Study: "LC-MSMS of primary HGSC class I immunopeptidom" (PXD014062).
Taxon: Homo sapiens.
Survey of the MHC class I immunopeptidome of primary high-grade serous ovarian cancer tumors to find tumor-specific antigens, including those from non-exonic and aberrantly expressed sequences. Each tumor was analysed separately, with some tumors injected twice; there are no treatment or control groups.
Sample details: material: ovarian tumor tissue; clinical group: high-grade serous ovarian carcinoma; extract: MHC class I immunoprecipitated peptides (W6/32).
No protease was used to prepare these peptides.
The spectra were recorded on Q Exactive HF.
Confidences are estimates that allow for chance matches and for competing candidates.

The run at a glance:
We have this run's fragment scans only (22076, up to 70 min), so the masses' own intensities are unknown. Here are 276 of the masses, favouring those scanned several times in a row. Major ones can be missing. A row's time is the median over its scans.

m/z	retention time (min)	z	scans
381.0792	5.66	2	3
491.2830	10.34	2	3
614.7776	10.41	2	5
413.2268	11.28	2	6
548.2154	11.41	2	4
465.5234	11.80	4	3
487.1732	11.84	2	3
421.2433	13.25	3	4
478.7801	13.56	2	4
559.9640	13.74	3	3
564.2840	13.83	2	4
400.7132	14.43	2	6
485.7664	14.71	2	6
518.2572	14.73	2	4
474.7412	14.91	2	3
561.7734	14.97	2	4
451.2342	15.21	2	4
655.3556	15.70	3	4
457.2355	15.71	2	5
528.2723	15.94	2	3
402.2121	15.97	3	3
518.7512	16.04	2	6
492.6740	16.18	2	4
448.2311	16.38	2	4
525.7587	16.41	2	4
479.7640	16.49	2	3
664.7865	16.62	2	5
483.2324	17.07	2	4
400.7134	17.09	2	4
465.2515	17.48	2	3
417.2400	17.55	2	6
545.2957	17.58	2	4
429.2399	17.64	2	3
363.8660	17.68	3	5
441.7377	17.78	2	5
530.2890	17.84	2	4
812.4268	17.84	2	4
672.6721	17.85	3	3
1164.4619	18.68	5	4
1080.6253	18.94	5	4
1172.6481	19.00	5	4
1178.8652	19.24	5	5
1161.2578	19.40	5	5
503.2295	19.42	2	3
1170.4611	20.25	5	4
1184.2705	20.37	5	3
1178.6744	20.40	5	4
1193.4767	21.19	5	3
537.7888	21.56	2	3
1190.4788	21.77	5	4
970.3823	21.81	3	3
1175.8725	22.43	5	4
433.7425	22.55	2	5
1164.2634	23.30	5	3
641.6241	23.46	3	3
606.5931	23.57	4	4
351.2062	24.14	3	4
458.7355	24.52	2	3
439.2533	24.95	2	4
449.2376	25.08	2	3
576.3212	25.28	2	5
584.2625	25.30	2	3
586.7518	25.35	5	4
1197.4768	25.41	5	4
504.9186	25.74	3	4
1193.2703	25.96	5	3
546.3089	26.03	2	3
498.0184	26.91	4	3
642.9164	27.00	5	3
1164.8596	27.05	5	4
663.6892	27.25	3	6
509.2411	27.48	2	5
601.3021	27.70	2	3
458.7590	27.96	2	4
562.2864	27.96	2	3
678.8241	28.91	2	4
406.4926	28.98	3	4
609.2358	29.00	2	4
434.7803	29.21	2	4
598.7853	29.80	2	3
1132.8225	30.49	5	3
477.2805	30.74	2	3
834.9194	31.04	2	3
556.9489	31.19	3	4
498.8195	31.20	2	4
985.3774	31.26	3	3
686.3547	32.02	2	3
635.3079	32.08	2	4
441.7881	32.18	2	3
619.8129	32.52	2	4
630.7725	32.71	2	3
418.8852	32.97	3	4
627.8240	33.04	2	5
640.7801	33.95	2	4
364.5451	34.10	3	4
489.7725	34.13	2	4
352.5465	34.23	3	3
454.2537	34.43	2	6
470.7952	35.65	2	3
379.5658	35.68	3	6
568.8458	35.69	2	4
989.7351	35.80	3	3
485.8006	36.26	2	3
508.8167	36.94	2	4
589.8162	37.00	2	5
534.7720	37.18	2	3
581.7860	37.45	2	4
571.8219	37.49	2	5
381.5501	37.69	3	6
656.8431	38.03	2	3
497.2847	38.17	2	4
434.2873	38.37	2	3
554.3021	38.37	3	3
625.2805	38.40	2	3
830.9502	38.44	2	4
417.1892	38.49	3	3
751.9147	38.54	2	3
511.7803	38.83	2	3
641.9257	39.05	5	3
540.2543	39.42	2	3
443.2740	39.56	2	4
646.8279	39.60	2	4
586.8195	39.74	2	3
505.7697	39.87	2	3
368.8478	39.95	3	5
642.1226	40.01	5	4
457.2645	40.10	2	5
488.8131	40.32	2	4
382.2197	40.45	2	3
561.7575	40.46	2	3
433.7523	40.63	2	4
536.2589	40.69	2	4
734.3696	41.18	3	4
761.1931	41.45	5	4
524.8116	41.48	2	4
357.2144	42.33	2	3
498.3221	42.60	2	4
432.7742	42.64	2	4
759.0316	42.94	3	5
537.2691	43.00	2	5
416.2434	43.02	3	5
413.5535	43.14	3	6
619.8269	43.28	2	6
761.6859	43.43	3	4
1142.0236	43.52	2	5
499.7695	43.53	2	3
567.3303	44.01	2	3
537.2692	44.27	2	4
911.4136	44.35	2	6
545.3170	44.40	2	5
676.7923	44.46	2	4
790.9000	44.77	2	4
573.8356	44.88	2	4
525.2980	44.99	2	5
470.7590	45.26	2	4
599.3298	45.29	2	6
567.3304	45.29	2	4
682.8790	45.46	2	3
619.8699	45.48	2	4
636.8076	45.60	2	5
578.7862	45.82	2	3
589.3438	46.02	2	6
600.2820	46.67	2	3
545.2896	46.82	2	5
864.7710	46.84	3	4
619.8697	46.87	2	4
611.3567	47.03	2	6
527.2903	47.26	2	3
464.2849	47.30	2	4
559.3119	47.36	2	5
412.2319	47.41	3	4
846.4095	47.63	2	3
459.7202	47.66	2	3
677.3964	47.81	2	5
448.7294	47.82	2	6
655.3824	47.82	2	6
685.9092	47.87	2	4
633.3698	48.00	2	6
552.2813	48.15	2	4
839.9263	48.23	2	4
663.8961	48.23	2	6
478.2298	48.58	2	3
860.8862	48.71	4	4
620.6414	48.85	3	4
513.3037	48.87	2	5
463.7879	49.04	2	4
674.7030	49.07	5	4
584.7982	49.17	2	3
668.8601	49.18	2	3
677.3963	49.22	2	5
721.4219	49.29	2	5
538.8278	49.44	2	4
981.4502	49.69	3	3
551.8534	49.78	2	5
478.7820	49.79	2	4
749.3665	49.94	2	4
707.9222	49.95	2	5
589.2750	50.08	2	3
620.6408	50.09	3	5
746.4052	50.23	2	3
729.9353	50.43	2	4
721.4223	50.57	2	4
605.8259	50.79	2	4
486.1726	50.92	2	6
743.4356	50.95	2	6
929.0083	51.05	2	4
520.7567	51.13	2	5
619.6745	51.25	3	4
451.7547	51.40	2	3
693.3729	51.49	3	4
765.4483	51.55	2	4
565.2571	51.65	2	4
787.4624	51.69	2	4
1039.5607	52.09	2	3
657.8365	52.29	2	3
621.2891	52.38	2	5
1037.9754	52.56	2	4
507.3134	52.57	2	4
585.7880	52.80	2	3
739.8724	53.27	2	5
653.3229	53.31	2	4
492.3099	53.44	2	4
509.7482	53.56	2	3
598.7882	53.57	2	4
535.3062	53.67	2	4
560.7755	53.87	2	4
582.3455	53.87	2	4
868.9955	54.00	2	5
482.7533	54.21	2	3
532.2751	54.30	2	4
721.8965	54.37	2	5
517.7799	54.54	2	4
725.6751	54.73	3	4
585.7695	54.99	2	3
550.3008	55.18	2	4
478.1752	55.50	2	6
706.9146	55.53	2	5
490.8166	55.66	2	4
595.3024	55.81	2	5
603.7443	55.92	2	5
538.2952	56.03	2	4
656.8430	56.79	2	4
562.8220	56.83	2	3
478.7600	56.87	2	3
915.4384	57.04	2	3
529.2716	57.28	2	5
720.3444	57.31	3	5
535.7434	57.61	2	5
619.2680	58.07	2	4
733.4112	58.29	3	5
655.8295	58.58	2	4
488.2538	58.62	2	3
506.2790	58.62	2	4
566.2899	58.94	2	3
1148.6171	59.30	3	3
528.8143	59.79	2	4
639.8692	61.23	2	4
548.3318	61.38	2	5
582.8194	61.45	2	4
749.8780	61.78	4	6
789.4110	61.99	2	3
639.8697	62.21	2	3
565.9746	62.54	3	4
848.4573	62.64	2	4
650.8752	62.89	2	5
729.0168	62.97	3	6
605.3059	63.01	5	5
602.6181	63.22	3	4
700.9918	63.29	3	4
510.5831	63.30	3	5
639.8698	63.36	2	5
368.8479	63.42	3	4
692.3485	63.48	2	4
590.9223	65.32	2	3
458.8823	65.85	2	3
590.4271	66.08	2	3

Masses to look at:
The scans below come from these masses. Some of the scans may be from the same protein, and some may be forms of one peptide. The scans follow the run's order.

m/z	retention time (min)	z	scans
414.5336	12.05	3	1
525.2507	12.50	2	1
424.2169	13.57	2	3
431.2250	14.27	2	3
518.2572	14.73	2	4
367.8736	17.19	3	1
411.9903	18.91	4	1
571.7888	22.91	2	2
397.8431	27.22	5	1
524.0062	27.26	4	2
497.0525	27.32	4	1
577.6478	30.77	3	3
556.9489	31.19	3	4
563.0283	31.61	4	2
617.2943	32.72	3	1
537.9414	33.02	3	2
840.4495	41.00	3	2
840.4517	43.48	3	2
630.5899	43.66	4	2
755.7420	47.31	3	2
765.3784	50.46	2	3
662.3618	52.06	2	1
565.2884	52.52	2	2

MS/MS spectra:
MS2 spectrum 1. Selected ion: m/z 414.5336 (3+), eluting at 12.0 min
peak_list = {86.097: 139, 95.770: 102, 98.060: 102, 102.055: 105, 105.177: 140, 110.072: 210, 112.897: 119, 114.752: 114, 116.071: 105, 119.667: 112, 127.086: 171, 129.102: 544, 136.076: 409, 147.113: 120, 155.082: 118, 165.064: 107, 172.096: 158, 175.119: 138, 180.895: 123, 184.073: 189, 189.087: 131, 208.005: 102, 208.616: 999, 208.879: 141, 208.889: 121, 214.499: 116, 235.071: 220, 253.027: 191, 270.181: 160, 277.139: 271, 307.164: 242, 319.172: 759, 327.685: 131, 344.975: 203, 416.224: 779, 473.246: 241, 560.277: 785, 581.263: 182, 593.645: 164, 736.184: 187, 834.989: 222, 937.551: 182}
Matched peaks: y(1) +R = 175.119; y(3) +GS = 319.172; y(4) +P = 416.224; y(4)^2 = 208.616; y(5) +G = 473.246; y(6) +S = 560.277; b(5) = 581.263; int GP-28 = 127.086; int GP = 155.082; int TS = 189.087; Y immonium = 136.076
Best candidate: SSRSYTSGPGSR
Reliability: 98%
Not ruled out: none

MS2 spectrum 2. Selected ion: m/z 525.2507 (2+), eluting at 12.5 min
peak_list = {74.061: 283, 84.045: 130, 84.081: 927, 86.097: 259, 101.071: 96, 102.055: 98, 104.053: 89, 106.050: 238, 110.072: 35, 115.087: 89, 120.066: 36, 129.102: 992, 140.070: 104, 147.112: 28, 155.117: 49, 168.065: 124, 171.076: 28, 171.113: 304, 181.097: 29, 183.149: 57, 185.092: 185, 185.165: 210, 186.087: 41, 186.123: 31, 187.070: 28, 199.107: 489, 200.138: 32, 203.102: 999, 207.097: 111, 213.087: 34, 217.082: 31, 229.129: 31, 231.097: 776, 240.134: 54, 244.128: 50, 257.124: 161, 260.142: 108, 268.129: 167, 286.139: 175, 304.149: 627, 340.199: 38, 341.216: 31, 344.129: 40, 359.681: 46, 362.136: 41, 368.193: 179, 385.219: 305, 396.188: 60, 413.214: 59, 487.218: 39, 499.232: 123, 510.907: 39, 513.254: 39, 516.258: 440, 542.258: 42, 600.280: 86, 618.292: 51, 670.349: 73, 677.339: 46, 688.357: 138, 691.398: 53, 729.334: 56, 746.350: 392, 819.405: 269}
Matched peaks: y(1) +S = 106.050; y(2) +T = 207.097; y(3) +P = 304.149; y(7) = 688.357; y(8) +M = 819.405; b(2) +TE = 231.097; b(3) +M = 362.136; b(5) +KQ = 618.292; b(7) +GA = 746.350; y(3)-18 = 286.139; y(6)-18 = 542.258; y(7)-18 = 670.349; b(2)-18 = 213.087; b(3)-18 = 344.129; b(5)-18 = 600.280; a(1) = 74.061; a(2) = 203.102; int PT-28 = 171.113; int PT-18 = 181.097; int QG = 186.087; int PT = 199.107; int QGA = 257.124; int MK = 260.142; int KQGA = 385.219; E-18 immonium = 84.045; K-17 immonium = 84.081; Q immonium = 101.071; E immonium = 102.055; M immonium = 104.053
Best candidate: TEMKQGAPTS
Reliability: 99%
Not ruled out: none

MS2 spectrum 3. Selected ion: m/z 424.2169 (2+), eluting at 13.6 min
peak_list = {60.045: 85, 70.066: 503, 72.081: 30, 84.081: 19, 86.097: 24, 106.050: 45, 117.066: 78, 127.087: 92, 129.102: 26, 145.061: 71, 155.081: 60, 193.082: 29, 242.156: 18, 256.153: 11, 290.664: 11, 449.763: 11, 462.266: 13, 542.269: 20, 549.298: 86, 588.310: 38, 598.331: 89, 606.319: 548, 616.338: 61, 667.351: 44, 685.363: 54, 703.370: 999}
Matched peaks: y(1) +S = 106.050; y(2) +S = 193.082; y(4) +RI = 462.266; y(5) +S = 549.298; y(6) +G = 606.319; y(7) +P = 703.370; b(2) +SG = 145.061; b(6) = 542.269; y(6)-18 = 588.310; y(7)-18 = 685.363; a(1) = 60.045; a(2) = 117.066; int GP-28 = 127.087; int GP = 155.081; int PGSRIS = 598.331; P immonium = 70.066; L/I immonium = 86.097
Best candidate: SGPGSRISS
Reliability: 98%
Not ruled out: none

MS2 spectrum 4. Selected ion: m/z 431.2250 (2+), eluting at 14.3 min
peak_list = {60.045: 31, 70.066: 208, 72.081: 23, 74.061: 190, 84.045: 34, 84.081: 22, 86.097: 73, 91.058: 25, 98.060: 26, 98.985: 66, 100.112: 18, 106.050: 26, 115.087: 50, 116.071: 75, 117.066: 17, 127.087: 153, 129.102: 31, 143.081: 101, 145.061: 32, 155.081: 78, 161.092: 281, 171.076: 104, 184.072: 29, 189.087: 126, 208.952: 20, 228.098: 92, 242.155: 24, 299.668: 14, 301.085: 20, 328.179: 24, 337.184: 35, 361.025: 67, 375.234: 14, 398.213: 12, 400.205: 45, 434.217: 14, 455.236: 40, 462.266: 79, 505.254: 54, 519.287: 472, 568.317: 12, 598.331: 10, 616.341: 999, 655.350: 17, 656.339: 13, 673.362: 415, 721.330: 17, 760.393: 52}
Matched peaks: y(1) +S = 106.050; y(3) +RI = 375.234; y(4) +S = 462.266; y(5) +G = 519.287; y(6) +P = 616.341; y(7) +G = 673.362; y(7)^2 = 337.184; y(8) +S = 760.393; b(2) +TS = 189.087; y(6)-18 = 598.331; y(6)-18^2 = 299.668; y(7)-18 = 655.350; y(7)-17 = 656.339; y(7)-18^2 = 328.179; b(2)-18 = 171.076; b(3)-18 = 228.098; a(1) = 74.061; a(2) = 161.092; int SG-28 = 117.066; int GP-28 = 127.087; int SG = 145.061; int GP = 155.081; int PGSR = 398.213; S immonium = 60.045; P immonium = 70.066; L/I immonium = 86.097
Best candidate: TSGPGSRIS
Reliability: 99%
Not ruled out: none

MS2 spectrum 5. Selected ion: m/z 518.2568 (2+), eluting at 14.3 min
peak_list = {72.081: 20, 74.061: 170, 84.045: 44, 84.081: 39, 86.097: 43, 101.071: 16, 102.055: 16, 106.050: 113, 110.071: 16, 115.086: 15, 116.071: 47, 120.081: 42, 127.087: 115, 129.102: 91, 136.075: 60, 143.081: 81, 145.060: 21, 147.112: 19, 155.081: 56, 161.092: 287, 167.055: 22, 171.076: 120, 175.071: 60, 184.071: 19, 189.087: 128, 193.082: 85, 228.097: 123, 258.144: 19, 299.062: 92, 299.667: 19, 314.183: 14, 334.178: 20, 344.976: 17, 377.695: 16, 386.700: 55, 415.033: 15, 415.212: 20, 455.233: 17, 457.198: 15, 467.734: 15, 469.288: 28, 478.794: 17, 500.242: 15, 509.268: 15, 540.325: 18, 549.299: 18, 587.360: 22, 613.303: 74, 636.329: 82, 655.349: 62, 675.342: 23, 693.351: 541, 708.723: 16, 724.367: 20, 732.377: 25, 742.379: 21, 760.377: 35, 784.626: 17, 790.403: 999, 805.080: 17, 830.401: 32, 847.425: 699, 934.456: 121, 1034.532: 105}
Compared with scan 4, the neutral mass is about 174.06 Da heavier. Recurring here: that scan's b(2) and y(1). Moved by the same mass: that scan's y(3) to 549.299 (y(5) here), y(4) to 636.329 (y(6) here), y(5) to 693.351 (y(7) here), y(6) to 790.403 (y(8) here), y(7) to 847.425 (y(9) here).
Matched peaks: y(1) +S = 106.050; y(2) +S = 193.082; y(5) +RIS = 549.299; y(6) +S = 636.329; y(7) +G = 693.351; y(8) +P = 790.403; y(9) +G = 847.425; y(10) +S = 934.456; y(10)^2 = 467.734; b(2) +TS = 189.087; y(2)-18 = 175.071; y(7)-18 = 675.342; y(8)-18^2 = 386.700; y(9)-17 = 830.401; y(9)-18^2 = 415.212; b(2)-18 = 171.076; b(3)-18 = 228.097; a(1) = 74.061; a(2) = 161.092; int GP-28 = 127.087; int SG = 145.060; int GP = 155.081; L/I immonium = 86.097
Best candidate: TSGPGSRISSS
Reliability: 99%
Not ruled out: none

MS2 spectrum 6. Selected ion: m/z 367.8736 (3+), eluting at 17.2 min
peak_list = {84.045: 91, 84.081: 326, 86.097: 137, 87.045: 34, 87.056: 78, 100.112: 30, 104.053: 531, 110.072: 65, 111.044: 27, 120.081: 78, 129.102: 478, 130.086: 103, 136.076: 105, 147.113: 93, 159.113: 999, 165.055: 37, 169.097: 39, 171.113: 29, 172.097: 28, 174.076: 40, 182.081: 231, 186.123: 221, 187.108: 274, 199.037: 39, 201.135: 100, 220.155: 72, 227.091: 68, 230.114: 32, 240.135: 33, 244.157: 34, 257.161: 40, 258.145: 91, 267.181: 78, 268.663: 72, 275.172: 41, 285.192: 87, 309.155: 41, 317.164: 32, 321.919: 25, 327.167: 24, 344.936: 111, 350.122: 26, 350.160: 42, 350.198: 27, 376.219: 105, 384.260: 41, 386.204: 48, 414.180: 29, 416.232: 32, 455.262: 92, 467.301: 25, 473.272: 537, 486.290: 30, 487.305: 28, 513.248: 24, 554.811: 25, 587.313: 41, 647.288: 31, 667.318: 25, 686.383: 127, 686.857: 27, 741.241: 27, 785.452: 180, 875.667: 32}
Matched peaks: y(1) +K = 147.113; y(2) +Q = 275.172; y(3) +T = 376.219; y(4) +P = 473.272; y(5) +N = 587.313; y(6) +V = 686.383; y(7) +V = 785.452; b(3) +MGK = 317.164; b(4) +V = 416.232; y(1)-18 = 129.102; y(1)-17 = 130.086; y(2)-18 = 257.161; y(2)-17 = 258.145; y(4)-18 = 455.262; int GKV = 285.192; int PTQ-18 = 309.155; int PTQ = 327.167; int GKVV = 384.260; Q-17 immonium = 84.045; K-17 immonium = 84.081; N immonium = 87.056; M immonium = 104.053
Best candidate: MGKVVNPTQK
Reliability: 99%
Not ruled out: none

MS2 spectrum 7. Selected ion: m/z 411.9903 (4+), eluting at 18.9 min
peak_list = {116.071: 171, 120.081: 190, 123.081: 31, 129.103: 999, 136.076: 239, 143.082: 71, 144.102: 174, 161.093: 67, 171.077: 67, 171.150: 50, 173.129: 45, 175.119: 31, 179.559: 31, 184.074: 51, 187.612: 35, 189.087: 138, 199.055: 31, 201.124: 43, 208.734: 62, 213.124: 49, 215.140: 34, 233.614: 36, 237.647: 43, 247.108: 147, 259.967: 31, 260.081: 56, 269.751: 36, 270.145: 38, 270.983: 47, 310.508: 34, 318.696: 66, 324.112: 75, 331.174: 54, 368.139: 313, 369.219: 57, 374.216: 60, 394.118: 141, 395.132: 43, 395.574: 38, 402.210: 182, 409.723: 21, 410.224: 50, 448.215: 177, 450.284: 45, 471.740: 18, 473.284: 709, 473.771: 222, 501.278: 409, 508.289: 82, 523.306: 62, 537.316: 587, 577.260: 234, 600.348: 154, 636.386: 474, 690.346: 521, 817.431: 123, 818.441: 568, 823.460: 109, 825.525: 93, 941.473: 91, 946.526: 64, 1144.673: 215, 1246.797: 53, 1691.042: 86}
Matched peaks: y(4) = 448.215; y(5) +E = 577.260; y(6) +I = 690.346; y(7) +K = 818.441; y(7)^2 = 409.723; y(8) +K = 946.526; y(8)^2 = 473.771; y(9)^2 +V = 523.306; y(10) +V = 1144.673; b(3) +SSR = 331.174; b(4) +A = 402.210; b(5) +V = 501.278; b(6) +V = 600.348; a(4) = 374.216; a(5) = 473.284
Best candidate: SSRAVVVKKIETRDG
Reliability: 99%
Not ruled out: none

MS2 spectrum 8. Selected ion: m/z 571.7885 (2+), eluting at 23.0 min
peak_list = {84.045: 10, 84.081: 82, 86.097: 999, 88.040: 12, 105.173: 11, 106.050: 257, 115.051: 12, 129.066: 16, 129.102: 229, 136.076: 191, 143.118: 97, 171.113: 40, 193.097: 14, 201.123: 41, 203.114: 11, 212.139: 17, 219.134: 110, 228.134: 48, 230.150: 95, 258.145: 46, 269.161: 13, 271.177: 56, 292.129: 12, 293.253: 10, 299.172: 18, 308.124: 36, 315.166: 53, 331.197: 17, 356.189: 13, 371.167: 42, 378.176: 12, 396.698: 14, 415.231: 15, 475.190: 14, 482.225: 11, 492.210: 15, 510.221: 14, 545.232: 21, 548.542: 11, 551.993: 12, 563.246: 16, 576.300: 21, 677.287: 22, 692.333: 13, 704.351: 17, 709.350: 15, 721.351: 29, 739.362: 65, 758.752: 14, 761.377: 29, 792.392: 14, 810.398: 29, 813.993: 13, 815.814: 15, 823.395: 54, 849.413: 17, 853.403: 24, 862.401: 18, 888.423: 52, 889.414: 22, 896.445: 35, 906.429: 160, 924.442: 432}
Matched peaks: y(1) +S = 106.050; y(2) +L = 219.134; b(2) +TK = 230.150; b(3) +T = 331.197; b(6) +TSG = 576.300; b(7) +Y = 739.362; b(8) +A = 810.398; b(10) +GG = 924.442; y(1)-18 = 88.040; y(2)-18 = 201.123; y(3)-18 = 258.145; y(4)-18 = 315.166; b(2)-18 = 212.139; b(7)-18 = 721.351; b(8)-18 = 792.392; b(8)-18^2 = 396.698; b(9)-18 = 849.413; b(10)-18 = 906.429; a(10) = 896.445; int GG = 115.051; int AG = 129.066; int GL-28 = 143.118; int GL = 171.113; int GGL = 228.134; int GYA = 292.129; int AGGL = 299.172; int SGY = 308.124; K-17 immonium = 84.081; L/I immonium = 86.097; Y immonium = 136.076
Best candidate: TKTTSGYAGGLS
Reliability: 99%
Not ruled out: none

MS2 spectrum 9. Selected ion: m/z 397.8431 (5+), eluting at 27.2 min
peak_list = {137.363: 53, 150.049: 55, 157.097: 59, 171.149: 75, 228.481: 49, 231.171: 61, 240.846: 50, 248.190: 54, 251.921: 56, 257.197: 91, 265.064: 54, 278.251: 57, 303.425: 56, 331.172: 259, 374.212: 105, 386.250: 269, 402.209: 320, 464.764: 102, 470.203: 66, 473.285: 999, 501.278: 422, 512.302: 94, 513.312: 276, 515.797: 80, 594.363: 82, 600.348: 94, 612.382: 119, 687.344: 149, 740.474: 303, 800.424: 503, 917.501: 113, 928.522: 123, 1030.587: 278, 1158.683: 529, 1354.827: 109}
Compared with scan 7, the neutral mass is about 340.25 Da heavier. Shared peaks include that scan's b(3), b(4), b(5) and b(6). Shifted by that mass: that scan's y(5) to 917.501 (y(8) here), y(6) to 1030.587 (y(9) here), y(7) to 1158.683 (y(10) here).
Matched peaks: y(2) +LV = 231.171; y(8) = 917.501; y(9) +I = 1030.587; y(9)^2 = 515.797; y(10) +K = 1158.683; b(3) +SSR = 331.172; b(4) +A = 402.209; b(5) +V = 501.278; b(6) +V = 600.348; a(4) = 374.212; a(5) = 473.285
Best candidate: SSRAVVVKKIETRDGKLV
Reliability: 90%
Not ruled out: none

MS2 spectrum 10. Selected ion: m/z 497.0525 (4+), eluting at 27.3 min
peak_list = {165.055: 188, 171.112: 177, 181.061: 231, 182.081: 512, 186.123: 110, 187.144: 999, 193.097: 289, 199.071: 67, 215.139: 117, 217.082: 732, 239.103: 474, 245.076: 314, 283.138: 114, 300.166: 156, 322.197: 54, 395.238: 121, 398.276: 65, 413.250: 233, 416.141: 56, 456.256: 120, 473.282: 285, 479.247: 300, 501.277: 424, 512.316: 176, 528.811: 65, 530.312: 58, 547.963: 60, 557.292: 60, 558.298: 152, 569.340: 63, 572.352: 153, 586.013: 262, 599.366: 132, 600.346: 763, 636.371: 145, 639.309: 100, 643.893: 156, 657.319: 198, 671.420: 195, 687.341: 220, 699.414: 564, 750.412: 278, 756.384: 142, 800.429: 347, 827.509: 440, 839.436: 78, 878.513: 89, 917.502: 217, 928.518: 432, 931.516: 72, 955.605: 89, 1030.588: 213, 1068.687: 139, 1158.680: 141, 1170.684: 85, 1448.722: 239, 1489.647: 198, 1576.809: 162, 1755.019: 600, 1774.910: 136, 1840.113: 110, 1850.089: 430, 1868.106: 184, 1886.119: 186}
Same neutral mass as scan 9, at another charge and at about the same time. Recurring here: scan 9's b(5), b(6), y(8), y(9) and y(10).
Matched peaks: y(8) = 917.502; y(9) +I = 1030.588; y(10) +K = 1158.680; y(11)^2 +K = 643.893; b(5) = 501.277; b(6) +V = 600.346; b(7) +V = 699.414; b(8) +K = 827.509; b(9) +K = 955.605; b(10) +I = 1068.687; b(11)^2 +E = 599.366; b(16) = 1755.019; b(17) +L = 1868.106; y(4)-18 = 398.276; b(4)-17^2 = 193.097; b(17)-18 = 1850.089; a(5) = 473.282; a(6) = 572.352; a(7) = 671.420; a(17) = 1840.113
Best candidate: SSRAVVVKKIETRDGKLV
Reliability: 99%
Not ruled out: none

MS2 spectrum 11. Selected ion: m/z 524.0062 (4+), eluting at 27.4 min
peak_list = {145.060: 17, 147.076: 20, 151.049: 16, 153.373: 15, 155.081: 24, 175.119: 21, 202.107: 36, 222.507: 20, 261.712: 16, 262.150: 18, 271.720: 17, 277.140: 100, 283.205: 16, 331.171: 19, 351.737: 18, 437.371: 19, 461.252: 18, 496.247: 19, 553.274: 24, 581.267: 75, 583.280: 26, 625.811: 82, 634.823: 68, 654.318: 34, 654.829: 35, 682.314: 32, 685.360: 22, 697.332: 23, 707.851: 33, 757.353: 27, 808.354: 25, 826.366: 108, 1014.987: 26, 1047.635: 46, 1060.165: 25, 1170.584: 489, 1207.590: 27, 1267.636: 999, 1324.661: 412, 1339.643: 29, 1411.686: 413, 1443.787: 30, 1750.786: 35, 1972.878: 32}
Against scan 1, the neutral mass is about 851.42 Da heavier. The peaks in common include scan 1's b(5) and y(1). Moved by the same mass: that scan's y(3) to 1170.584 (y(11) here), y(4) to 1267.636 (y(12) here), y(5) to 1324.661 (y(13) here), y(6) to 1411.686 (y(14) here).
Matched peaks: y(1) +R = 175.119; y(2) +S = 262.150; y(4) +SF = 496.247; y(5) +S = 583.280; y(7) +SS = 757.353; y(11) = 1170.584; y(12) +P = 1267.636; y(13) +G = 1324.661; y(14) +S = 1411.686; b(3) +SSR = 331.171; b(5) +SY = 581.267; b(6) +T = 682.314; b(8) +SG = 826.366; y(12)-17^2 = 625.811; y(13)-17^2 = 654.318; b(8)-18 = 808.354; a(2) = 147.076; a(5) = 553.274; int SG = 145.060; int GP = 155.081
Best candidate: SSRSYTSGPGSRISSSSFSR
Reliability: 99%
Not ruled out: none

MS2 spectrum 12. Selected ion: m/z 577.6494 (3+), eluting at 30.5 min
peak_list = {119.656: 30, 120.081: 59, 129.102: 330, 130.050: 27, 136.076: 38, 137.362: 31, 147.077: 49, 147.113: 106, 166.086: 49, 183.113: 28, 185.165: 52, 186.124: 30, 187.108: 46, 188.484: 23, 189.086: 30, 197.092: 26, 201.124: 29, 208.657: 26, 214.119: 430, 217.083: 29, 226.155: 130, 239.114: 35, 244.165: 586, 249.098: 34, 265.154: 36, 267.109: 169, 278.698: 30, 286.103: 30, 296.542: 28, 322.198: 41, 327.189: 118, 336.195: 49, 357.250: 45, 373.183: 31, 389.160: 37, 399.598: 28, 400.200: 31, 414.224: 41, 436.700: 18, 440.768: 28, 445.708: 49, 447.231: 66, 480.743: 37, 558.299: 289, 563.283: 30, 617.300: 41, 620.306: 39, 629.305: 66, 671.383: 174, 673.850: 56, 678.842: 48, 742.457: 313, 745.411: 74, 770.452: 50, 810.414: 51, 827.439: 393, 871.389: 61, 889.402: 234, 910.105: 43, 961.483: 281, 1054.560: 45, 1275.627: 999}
Matched peaks: y(1) +K = 147.113; y(2) +P = 244.165; y(3) +L = 357.250; y(7) = 745.411; y(9) +SE = 961.483; b(3) +TRD = 373.183; b(5) +GK = 558.299; b(6) +L = 671.383; b(6)^2 = 336.195; b(7) +V = 770.452; b(12) = 1275.627; y(1)-18 = 129.102; y(2)-18 = 226.155; b(6)-18^2 = 327.189; b(12)-18^2 = 629.305; b(13)-18^2 = 678.842; a(7) = 742.457; int GK = 186.124; int VS = 187.108; int SE-28 = 189.086; int SE = 217.083
Best candidate: TRDGKLVSESSDVLPK
Reliability: 99%
Not ruled out: none

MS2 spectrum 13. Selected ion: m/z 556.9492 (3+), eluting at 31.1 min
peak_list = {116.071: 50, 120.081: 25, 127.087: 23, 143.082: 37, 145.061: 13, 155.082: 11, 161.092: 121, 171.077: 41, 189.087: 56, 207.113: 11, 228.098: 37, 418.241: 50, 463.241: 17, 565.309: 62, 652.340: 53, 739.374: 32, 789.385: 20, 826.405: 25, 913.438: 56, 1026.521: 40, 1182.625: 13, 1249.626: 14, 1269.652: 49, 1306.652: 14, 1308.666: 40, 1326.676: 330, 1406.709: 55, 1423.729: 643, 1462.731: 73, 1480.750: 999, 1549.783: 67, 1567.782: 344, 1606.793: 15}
Compared with scan 5, this peptide measures about 633.33 Da heavier. Shared peaks include scan 5's b(2). Shifted by that mass: scan 5's y(1) to 739.374 (y(7) here), y(2) to 826.405 (y(8) here), y(5) to 1182.625 (y(11) here), y(6) to 1269.652 (y(12) here), y(7) to 1326.676 (y(13) here).
Matched peaks: y(4) = 418.241; y(5) +F = 565.309; y(6) +S = 652.340; y(7) +S = 739.374; y(8) +S = 826.405; y(9) +S = 913.438; y(10) +I = 1026.521; y(11) +R = 1182.625; y(12) +S = 1269.652; y(13) +G = 1326.676; y(14) +P = 1423.729; y(15) +G = 1480.750; y(16) +S = 1567.782; b(2) +TS = 189.087; y(13)-18 = 1308.666; y(14)-17 = 1406.709; y(15)-18 = 1462.731; y(16)-18 = 1549.783; b(2)-18 = 171.077; b(3)-18 = 228.098; a(2) = 161.092; int GP-28 = 127.087; int SG = 145.061; int GP = 155.082; F immonium = 120.081
Best candidate: TSGPGSRISSSSFSRVG
Reliability: 99%
Not ruled out: none

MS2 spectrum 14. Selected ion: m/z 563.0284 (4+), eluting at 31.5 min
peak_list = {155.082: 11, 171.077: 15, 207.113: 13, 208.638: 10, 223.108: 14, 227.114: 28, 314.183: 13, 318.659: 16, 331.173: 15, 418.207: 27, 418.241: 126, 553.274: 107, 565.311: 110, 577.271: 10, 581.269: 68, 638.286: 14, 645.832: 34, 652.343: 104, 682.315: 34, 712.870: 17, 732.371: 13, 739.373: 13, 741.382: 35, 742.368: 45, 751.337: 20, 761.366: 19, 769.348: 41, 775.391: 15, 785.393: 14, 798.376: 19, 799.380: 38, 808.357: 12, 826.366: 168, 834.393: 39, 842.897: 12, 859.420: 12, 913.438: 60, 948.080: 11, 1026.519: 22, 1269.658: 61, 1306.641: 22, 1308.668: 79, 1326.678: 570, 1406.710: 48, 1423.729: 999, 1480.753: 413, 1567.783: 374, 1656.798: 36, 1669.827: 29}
Against scan 11, this peptide measures about 156.09 Da heavier. Shared peaks include scan 11's b(3), b(5), b(6) and b(8). Shifted by that mass: that scan's y(2) to 418.241 (y(4) here), y(4) to 652.343 (y(6) here), y(5) to 739.373 (y(7) here), y(7) to 913.438 (y(9) here), y(11) to 1326.678 (y(13) here).
Matched peaks: y(4) = 418.241; y(5) +F = 565.311; y(6) +S = 652.343; y(7) +S = 739.373; y(9) +SS = 913.438; y(10) +I = 1026.519; y(12) +SR = 1269.658; y(13) +G = 1326.678; y(14) +P = 1423.729; y(15) +G = 1480.753; y(16) +S = 1567.783; b(3) +SSR = 331.173; b(4) +S = 418.207; b(5) +Y = 581.269; b(6) +T = 682.315; b(7) +S = 769.348; b(8) +G = 826.366; b(16)^2 = 799.380; b(17)^2 +S = 842.897; y(3)-17 = 314.183; y(13)-18 = 1308.668; y(14)-17 = 1406.710; y(15)-17^2 = 732.371; y(16)-18^2 = 775.391; b(7)-18 = 751.337; b(8)-18 = 808.357; b(17)-17^2 = 834.393; a(5) = 553.274; a(8) = 798.376; int GP = 155.082
Best candidate: SSRSYTSGPGSRISSSSFSRVG
Reliability: 99%
Not ruled out: none

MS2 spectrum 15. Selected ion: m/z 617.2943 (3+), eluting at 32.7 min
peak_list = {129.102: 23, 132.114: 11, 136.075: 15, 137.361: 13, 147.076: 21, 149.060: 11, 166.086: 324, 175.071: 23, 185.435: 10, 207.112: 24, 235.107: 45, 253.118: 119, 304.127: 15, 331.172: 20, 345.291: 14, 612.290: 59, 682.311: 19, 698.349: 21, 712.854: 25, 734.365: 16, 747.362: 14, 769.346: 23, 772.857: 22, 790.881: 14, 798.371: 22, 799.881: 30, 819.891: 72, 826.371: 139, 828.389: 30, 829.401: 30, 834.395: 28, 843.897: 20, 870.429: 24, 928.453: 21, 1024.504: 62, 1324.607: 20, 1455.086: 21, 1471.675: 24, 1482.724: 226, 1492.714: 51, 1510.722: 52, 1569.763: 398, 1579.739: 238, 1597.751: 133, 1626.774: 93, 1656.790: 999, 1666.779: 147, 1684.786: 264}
Compared with scan 11, the neutral mass is about 243.13 Da lighter. Recurring here: scan 11's b(3), b(6) and b(8). Shifted by that mass: scan 11's y(4) to 253.118 (y(2) here), y(12) to 1024.504 (y(10) here).
Matched peaks: y(1) +F = 166.086; y(2) +S = 253.118; y(8) = 870.429; y(10) +PG = 1024.504; b(2) +SS = 175.071; b(3) +R = 331.172; b(6) +SYT = 682.311; b(7) +S = 769.346; b(8) +G = 826.371; b(12)^2 = 612.290; b(15) +ISS = 1510.722; b(16) +S = 1597.751; b(17) +S = 1684.786; y(2)-18 = 235.107; y(16)-18^2 = 829.401; b(15)-18 = 1492.714; b(16)-18 = 1579.739; b(17)-18 = 1666.779; a(2) = 147.076; a(8) = 798.371; a(15) = 1482.724; a(16) = 1569.763; a(17) = 1656.790; Y immonium = 136.075
Best candidate: SSRSYTSGPGSRISSSSF
Reliability: 99%
Not ruled out: none

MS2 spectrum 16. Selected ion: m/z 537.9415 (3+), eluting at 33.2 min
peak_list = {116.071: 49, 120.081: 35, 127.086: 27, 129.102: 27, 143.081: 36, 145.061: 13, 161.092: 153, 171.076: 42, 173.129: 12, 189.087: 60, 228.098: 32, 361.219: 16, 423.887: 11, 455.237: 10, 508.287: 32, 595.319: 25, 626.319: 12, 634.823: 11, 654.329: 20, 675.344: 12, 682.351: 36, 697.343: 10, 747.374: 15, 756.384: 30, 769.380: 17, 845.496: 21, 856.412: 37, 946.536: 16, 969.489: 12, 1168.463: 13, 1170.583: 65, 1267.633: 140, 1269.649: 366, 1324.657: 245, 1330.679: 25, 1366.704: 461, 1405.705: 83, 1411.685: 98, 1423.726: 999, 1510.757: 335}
Compared with scan 13, this peptide measures about 57.02 Da lighter. The peaks in common include scan 13's b(2). Moved by the same mass: scan 13's y(4) to 361.219 (y(3) here), y(5) to 508.287 (y(4) here), y(6) to 595.319 (y(5) here), y(7) to 682.351 (y(6) here), y(8) to 769.380 (y(7) here).
Matched peaks: y(3) +SRV = 361.219; y(4) +F = 508.287; y(5) +S = 595.319; y(6) +S = 682.351; y(7) +S = 769.380; y(8) +S = 856.412; y(9) +I = 969.489; y(12) +GSR = 1269.649; y(13) +P = 1366.704; y(14) +G = 1423.726; y(15) +S = 1510.757; b(2) +TS = 189.087; y(12)-18^2 = 626.319; y(13)-17^2 = 675.344; y(14)-18 = 1405.705; y(15)-17^2 = 747.374; b(2)-18 = 171.076; b(3)-18 = 228.098; a(2) = 161.092; int SG = 145.061; F immonium = 120.081
Best candidate: TSGPGSRISSSSFSRV
Reliability: 99%
Not ruled out: none

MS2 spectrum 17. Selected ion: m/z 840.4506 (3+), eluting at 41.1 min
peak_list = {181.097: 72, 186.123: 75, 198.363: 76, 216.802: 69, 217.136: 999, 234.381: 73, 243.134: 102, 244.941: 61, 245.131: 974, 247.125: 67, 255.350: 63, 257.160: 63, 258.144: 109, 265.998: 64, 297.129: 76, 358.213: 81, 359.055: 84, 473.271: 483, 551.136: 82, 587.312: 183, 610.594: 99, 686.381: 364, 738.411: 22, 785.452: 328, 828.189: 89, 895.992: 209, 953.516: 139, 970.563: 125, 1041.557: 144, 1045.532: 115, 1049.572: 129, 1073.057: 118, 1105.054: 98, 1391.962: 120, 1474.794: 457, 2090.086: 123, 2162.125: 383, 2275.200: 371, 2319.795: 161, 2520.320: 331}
Compared with scan 6, the neutral mass is about 1417.73 Da heavier. The peaks in common include scan 6's y(4), y(5), y(6) and y(7).
Matched peaks: y(4) = 473.271; y(5) +N = 587.312; y(6) +V = 686.381; y(7) +V = 785.452; y(9) +GK = 970.563; y(13) = 1474.794; y(16)^2 +TKS = 895.992; y(19) +EQN = 2162.125; y(20) +I = 2275.200; b(2) +LM = 245.131; b(3) +I = 358.213; b(9) = 1045.532; y(2)-18 = 257.160; y(2)-17 = 258.144; y(19)-17^2 = 1073.057; a(2) = 217.136; int GK = 186.123; int IE = 243.134
Best candidate: LMIEQNTKSPLFM[Oxidation]GKVVNPTQK
Reliability: 90%
Not ruled out: none

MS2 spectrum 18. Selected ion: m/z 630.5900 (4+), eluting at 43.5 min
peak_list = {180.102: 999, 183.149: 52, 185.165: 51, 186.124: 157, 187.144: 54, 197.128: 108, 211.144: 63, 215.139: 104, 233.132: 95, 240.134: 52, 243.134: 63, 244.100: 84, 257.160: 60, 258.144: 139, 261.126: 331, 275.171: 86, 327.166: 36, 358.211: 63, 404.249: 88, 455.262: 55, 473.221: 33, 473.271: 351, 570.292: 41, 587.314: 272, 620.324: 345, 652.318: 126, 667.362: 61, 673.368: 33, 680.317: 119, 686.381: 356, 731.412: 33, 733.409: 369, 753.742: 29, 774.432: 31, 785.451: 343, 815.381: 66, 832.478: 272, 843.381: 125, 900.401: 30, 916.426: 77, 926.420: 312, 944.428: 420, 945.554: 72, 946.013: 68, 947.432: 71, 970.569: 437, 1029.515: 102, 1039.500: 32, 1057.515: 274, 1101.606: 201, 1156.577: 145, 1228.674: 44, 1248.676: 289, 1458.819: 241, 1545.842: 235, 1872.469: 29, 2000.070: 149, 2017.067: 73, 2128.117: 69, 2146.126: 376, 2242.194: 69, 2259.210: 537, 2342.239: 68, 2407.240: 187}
The same neutral mass as scan 17, at another charge, but 2 min later. A modification may sit on another residue here, which would move the fragments between the two sites. Shared peaks include that scan's y(4), y(5), y(6), y(7) and y(9).
Matched peaks: y(2) +QK = 275.171; y(4) +PT = 473.271; y(5) +N = 587.314; y(6) +V = 686.381; y(7) +V = 785.451; y(9) +GK = 970.569; y(10) +M = 1101.606; y(11) +F = 1248.676; y(13) +PL = 1458.819; y(14) +S = 1545.842; y(19) = 2146.126; y(20) +I = 2259.210; y(20)^3 = 753.742; b(2) +LM[Oxidation] = 261.126; y(2)-18 = 257.160; y(2)-17 = 258.144; y(3)-18 = 358.211; y(3)-17^2 = 180.102; y(4)-18 = 455.262; y(5)-17 = 570.292; y(18)-17 = 2000.070; y(19)-18 = 2128.117; y(20)-17 = 2242.194; y(21)-64 = 2342.239; b(2)-64 = 197.128; a(2) = 233.132; int PL-28 = 183.149; int GK = 186.124; int PL = 211.144; int IE-28 = 215.139; int IE = 243.134; int PTQ = 327.166
Best candidate: LM[Oxidation]IEQNTKSPLFMGKVVNPTQK
Reliability: 99%
Not ruled out: none

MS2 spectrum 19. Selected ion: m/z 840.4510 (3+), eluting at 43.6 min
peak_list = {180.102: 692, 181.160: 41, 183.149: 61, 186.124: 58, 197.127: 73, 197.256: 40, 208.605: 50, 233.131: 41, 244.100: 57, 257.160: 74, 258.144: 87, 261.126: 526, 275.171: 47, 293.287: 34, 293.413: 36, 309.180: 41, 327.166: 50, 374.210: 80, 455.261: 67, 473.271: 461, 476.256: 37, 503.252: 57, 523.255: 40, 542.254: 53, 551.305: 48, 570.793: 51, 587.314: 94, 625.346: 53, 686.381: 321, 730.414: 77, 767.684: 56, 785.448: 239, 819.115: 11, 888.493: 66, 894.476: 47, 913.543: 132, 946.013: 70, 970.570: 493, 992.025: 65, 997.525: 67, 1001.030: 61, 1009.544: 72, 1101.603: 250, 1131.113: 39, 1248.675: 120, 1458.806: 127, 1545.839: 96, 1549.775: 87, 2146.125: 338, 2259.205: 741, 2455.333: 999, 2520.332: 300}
Same neutral mass as scan 18, in a different charge state and at about the same time. Recurring here: that scan's y(7), y(9), y(10), y(11), y(13), y(14), y(19) and y(20).
Matched peaks: y(2) +QK = 275.171; y(4) +PT = 473.271; y(5) +N = 587.314; y(6) +V = 686.381; y(7) +V = 785.448; y(8) +K = 913.543; y(9) +G = 970.570; y(10) +M = 1101.603; y(10)^2 = 551.305; y(11) +F = 1248.675; y(13) +PL = 1458.806; y(14) +S = 1545.839; y(19) = 2146.125; y(20) +I = 2259.205; b(2) +LM[Oxidation] = 261.126; b(3) +I = 374.210; b(4) +E = 503.252; b(13) = 1549.775; y(2)-18 = 257.160; y(2)-17 = 258.144; y(3)-17^2 = 180.102; y(4)-18 = 455.261; b(2)-64 = 197.127; b(9)-64 = 997.525; b(10)-18^2 = 570.793; a(2) = 233.131; precursor-64^3 = 819.115; int GK = 186.124; int PTQ = 327.166
Best candidate: LM[Oxidation]IEQNTKSPLFMGKVVNPTQK
Reliability: 99%
Not ruled out: none

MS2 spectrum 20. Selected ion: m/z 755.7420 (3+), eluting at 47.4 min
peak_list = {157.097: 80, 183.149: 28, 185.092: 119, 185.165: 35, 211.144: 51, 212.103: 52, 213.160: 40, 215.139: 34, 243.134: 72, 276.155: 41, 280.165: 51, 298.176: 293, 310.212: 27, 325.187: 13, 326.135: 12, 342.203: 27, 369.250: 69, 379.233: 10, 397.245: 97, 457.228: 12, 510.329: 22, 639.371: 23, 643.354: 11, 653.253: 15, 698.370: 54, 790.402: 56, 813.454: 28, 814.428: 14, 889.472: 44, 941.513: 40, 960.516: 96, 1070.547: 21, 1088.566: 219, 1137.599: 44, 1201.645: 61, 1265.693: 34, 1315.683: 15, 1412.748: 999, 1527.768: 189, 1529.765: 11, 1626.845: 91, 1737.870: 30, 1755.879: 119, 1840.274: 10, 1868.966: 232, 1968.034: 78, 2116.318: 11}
Matched peaks: y(2) +KE = 276.155; y(6) = 790.402; y(7) +V = 889.472; y(8) +A = 960.516; y(9) +Q = 1088.566; y(10) +I = 1201.645; y(11) +N = 1315.683; y(12) +P = 1412.748; y(13) +D = 1527.768; y(14) +V = 1626.845; y(15) +E = 1755.879; y(16) +L = 1868.966; y(17) +V = 1968.034; b(2) +SP = 185.092; b(3) +L = 298.176; b(4) +V = 397.245; b(5) +L = 510.329; b(6) +E = 639.371; y(9)-18 = 1070.547; y(12)-17^2 = 698.370; y(15)-18 = 1737.870; b(3)-18 = 280.165; b(4)-18 = 379.233; a(2) = 157.097; a(4) = 369.250; int PL-28 = 183.149; int LV-28 = 185.165; int PL = 211.144; int PN = 212.103; int LV = 213.160; int LE-28 = 215.139; int LE = 243.134; int PLV = 310.212; int PNI = 325.187; int VLE = 342.203; int LEVD = 457.228
Best candidate: SPLVLEVDPNIQAVRTQEKE
Reliability: 99%
Not ruled out: none

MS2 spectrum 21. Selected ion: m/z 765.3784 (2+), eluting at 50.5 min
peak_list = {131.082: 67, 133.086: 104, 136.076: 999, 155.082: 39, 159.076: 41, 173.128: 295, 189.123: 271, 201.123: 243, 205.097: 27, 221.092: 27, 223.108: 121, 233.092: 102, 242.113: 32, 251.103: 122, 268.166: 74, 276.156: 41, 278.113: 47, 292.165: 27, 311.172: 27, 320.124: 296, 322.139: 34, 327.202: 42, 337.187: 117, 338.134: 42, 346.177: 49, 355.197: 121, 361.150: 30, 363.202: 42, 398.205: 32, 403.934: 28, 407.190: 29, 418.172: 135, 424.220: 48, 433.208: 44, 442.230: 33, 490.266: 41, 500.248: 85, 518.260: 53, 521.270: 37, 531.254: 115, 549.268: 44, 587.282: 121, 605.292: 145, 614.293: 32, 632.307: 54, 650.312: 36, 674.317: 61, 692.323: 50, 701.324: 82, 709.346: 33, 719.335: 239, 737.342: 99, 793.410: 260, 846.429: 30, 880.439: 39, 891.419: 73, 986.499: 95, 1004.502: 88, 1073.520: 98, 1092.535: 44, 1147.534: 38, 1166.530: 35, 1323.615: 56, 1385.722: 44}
Matched peaks: y(2) +LG = 189.123; y(3) +S = 276.156; y(8) = 793.410; y(9) +S = 880.439; b(2) +SA = 159.076; b(3) +Y = 322.139; b(6) +GGL = 549.268; b(7) +T = 650.312; b(8) +S = 737.342; b(10) +PG = 891.419; b(11) +L = 1004.502; b(4)-18 = 361.150; b(5)-18 = 418.172; b(6)-18 = 531.254; b(7)-18 = 632.307; b(8)-18 = 719.335; b(11)-18 = 986.499; b(12)-18 = 1073.520; b(14)-18 = 1323.615; a(2) = 131.082; a(6) = 521.270; a(8) = 709.346; int PG = 155.082; int LS-28 = 173.128; int LS = 201.123; int YG = 221.092; int SY-28 = 223.108; int SY-18 = 233.092; int SPG = 242.113; int SY = 251.103; int PGL = 268.166; int YGG = 278.113; int SYS-18 = 320.124; int SYS = 338.134; int SPGL = 355.197; int PGLSY = 518.260; int PGLSYS = 605.292; Y immonium = 136.076
Best candidate: SAYGGLTSPGLSYSLG
Reliability: 99%
Not ruled out: none

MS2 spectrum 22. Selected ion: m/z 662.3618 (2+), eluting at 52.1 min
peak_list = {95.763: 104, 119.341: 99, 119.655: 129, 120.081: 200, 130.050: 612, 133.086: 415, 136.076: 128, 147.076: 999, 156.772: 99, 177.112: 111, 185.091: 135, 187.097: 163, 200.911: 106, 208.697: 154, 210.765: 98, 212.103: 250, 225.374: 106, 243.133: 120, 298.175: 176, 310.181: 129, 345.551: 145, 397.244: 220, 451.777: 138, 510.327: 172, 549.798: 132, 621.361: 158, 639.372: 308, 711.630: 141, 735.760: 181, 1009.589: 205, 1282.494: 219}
Against scan 20, the neutral mass is about 941.50 Da lighter. The peaks in common include scan 20's b(2), b(3), b(4), b(5) and b(6). Moved by the same mass: that scan's y(9) to 147.076 (y(1) here).
Matched peaks: y(1) +Q = 147.076; b(2) +SP = 185.091; b(3) +L = 298.175; b(4) +V = 397.244; b(5) +L = 510.327; b(6) +E = 639.372; y(1)-17 = 130.050; y(2)-17 = 243.133; b(6)-18 = 621.361; int PN = 212.103
Best candidate: SPLVLEVDPNIQ
Reliability: 99%
Not ruled out: none

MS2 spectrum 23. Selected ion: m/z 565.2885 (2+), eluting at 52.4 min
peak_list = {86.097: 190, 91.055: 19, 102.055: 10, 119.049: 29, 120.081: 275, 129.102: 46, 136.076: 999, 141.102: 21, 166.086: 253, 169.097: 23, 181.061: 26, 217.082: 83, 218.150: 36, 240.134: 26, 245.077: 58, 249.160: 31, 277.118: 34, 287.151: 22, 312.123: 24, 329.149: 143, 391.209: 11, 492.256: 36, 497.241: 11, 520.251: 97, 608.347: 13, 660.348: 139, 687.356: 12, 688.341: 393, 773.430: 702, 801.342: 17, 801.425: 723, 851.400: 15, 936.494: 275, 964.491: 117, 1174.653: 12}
Matched peaks: y(1) +F = 166.086; y(2) +Y = 329.149; b(3) +FRS = 391.209; b(4) +E = 520.251; b(6) +PA = 688.341; b(7) +L = 801.425; b(8) +Y = 964.491; b(2)-17 = 287.151; a(4) = 492.256; a(6) = 660.348; a(7) = 773.430; a(8) = 936.494; int PA-28 = 141.102; int PA = 169.097; int SE = 217.082; L/I immonium = 86.097; E immonium = 102.055; F immonium = 120.081; Y immonium = 136.076
Best candidate: FRSEPALYF
Reliability: 99%
Not ruled out: none

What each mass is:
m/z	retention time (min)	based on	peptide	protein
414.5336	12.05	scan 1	SSRSYTSGPGSR	KRT8 (or a close relative)
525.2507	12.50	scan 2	TEMKQGAPTS	HNRNPUL1
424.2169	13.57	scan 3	SGPGSRISS	KRT8 (or a close relative)
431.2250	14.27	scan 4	TSGPGSRIS	KRT8 (or a close relative)
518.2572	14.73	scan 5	TSGPGSRISSS	KRT8 (or a close relative)
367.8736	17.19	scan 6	MGKVVNPTQK	SERPINA1
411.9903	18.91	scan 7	SSRAVVVKKIETRDG	KRT8 (or a close relative)
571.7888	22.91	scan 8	TKTTSGYAGGLS	KRT8 (or a close relative)
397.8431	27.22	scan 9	SSRAVVVKKIETRDGKLV	KRT8 (or a close relative)
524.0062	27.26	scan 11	SSRSYTSGPGSRISSSSFSR	KRT8 (or a close relative)
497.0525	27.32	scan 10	SSRAVVVKKIETRDGKLV	KRT8 (or a close relative)
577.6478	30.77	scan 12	TRDGKLVSESSDVLPK	KRT8 (or a close relative)
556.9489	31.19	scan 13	TSGPGSRISSSSFSRVG	KRT8 (or a close relative)
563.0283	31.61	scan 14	SSRSYTSGPGSRISSSSFSRVG	KRT8 (or a close relative)
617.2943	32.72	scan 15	SSRSYTSGPGSRISSSSF	KRT8 (or a close relative)
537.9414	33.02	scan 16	TSGPGSRISSSSFSRV	KRT8 (or a close relative)
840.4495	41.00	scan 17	LMIEQNTKSPLFM[Oxidation]GKVVNPTQK	SERPINA1
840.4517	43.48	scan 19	LM[Oxidation]IEQNTKSPLFMGKVVNPTQK	SERPINA1
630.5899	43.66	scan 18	LM[Oxidation]IEQNTKSPLFMGKVVNPTQK	SERPINA1
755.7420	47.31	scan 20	SPLVLEVDPNIQAVRTQEKE	KRT8 (or a close relative)
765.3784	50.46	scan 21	SAYGGLTSPGLSYSLG	KRT8 (or a close relative)
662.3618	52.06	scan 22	SPLVLEVDPNIQ	KRT8 (or a close relative)
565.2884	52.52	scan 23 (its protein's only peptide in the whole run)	FRSEPALYF	TPRN (rests on one peptide)

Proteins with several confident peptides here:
- Scans 1, 3, 4, 5, 7, 8, 9, 10, 11, 12, 13, 14, 15, 16, 20, 21 and 22: 16 peptides of Keratin, type II cytoskeletal 8 (KRT8, P05787). These scans cover residues 21-42, 74-93, 413-440 and 457-483 of its 483 residues.
- Scans 6, 17, 18 and 19: 2 peptides of Alpha-1-antitrypsin (SERPINA1, P01009). These scans cover residues 397-418 of its 418 residues.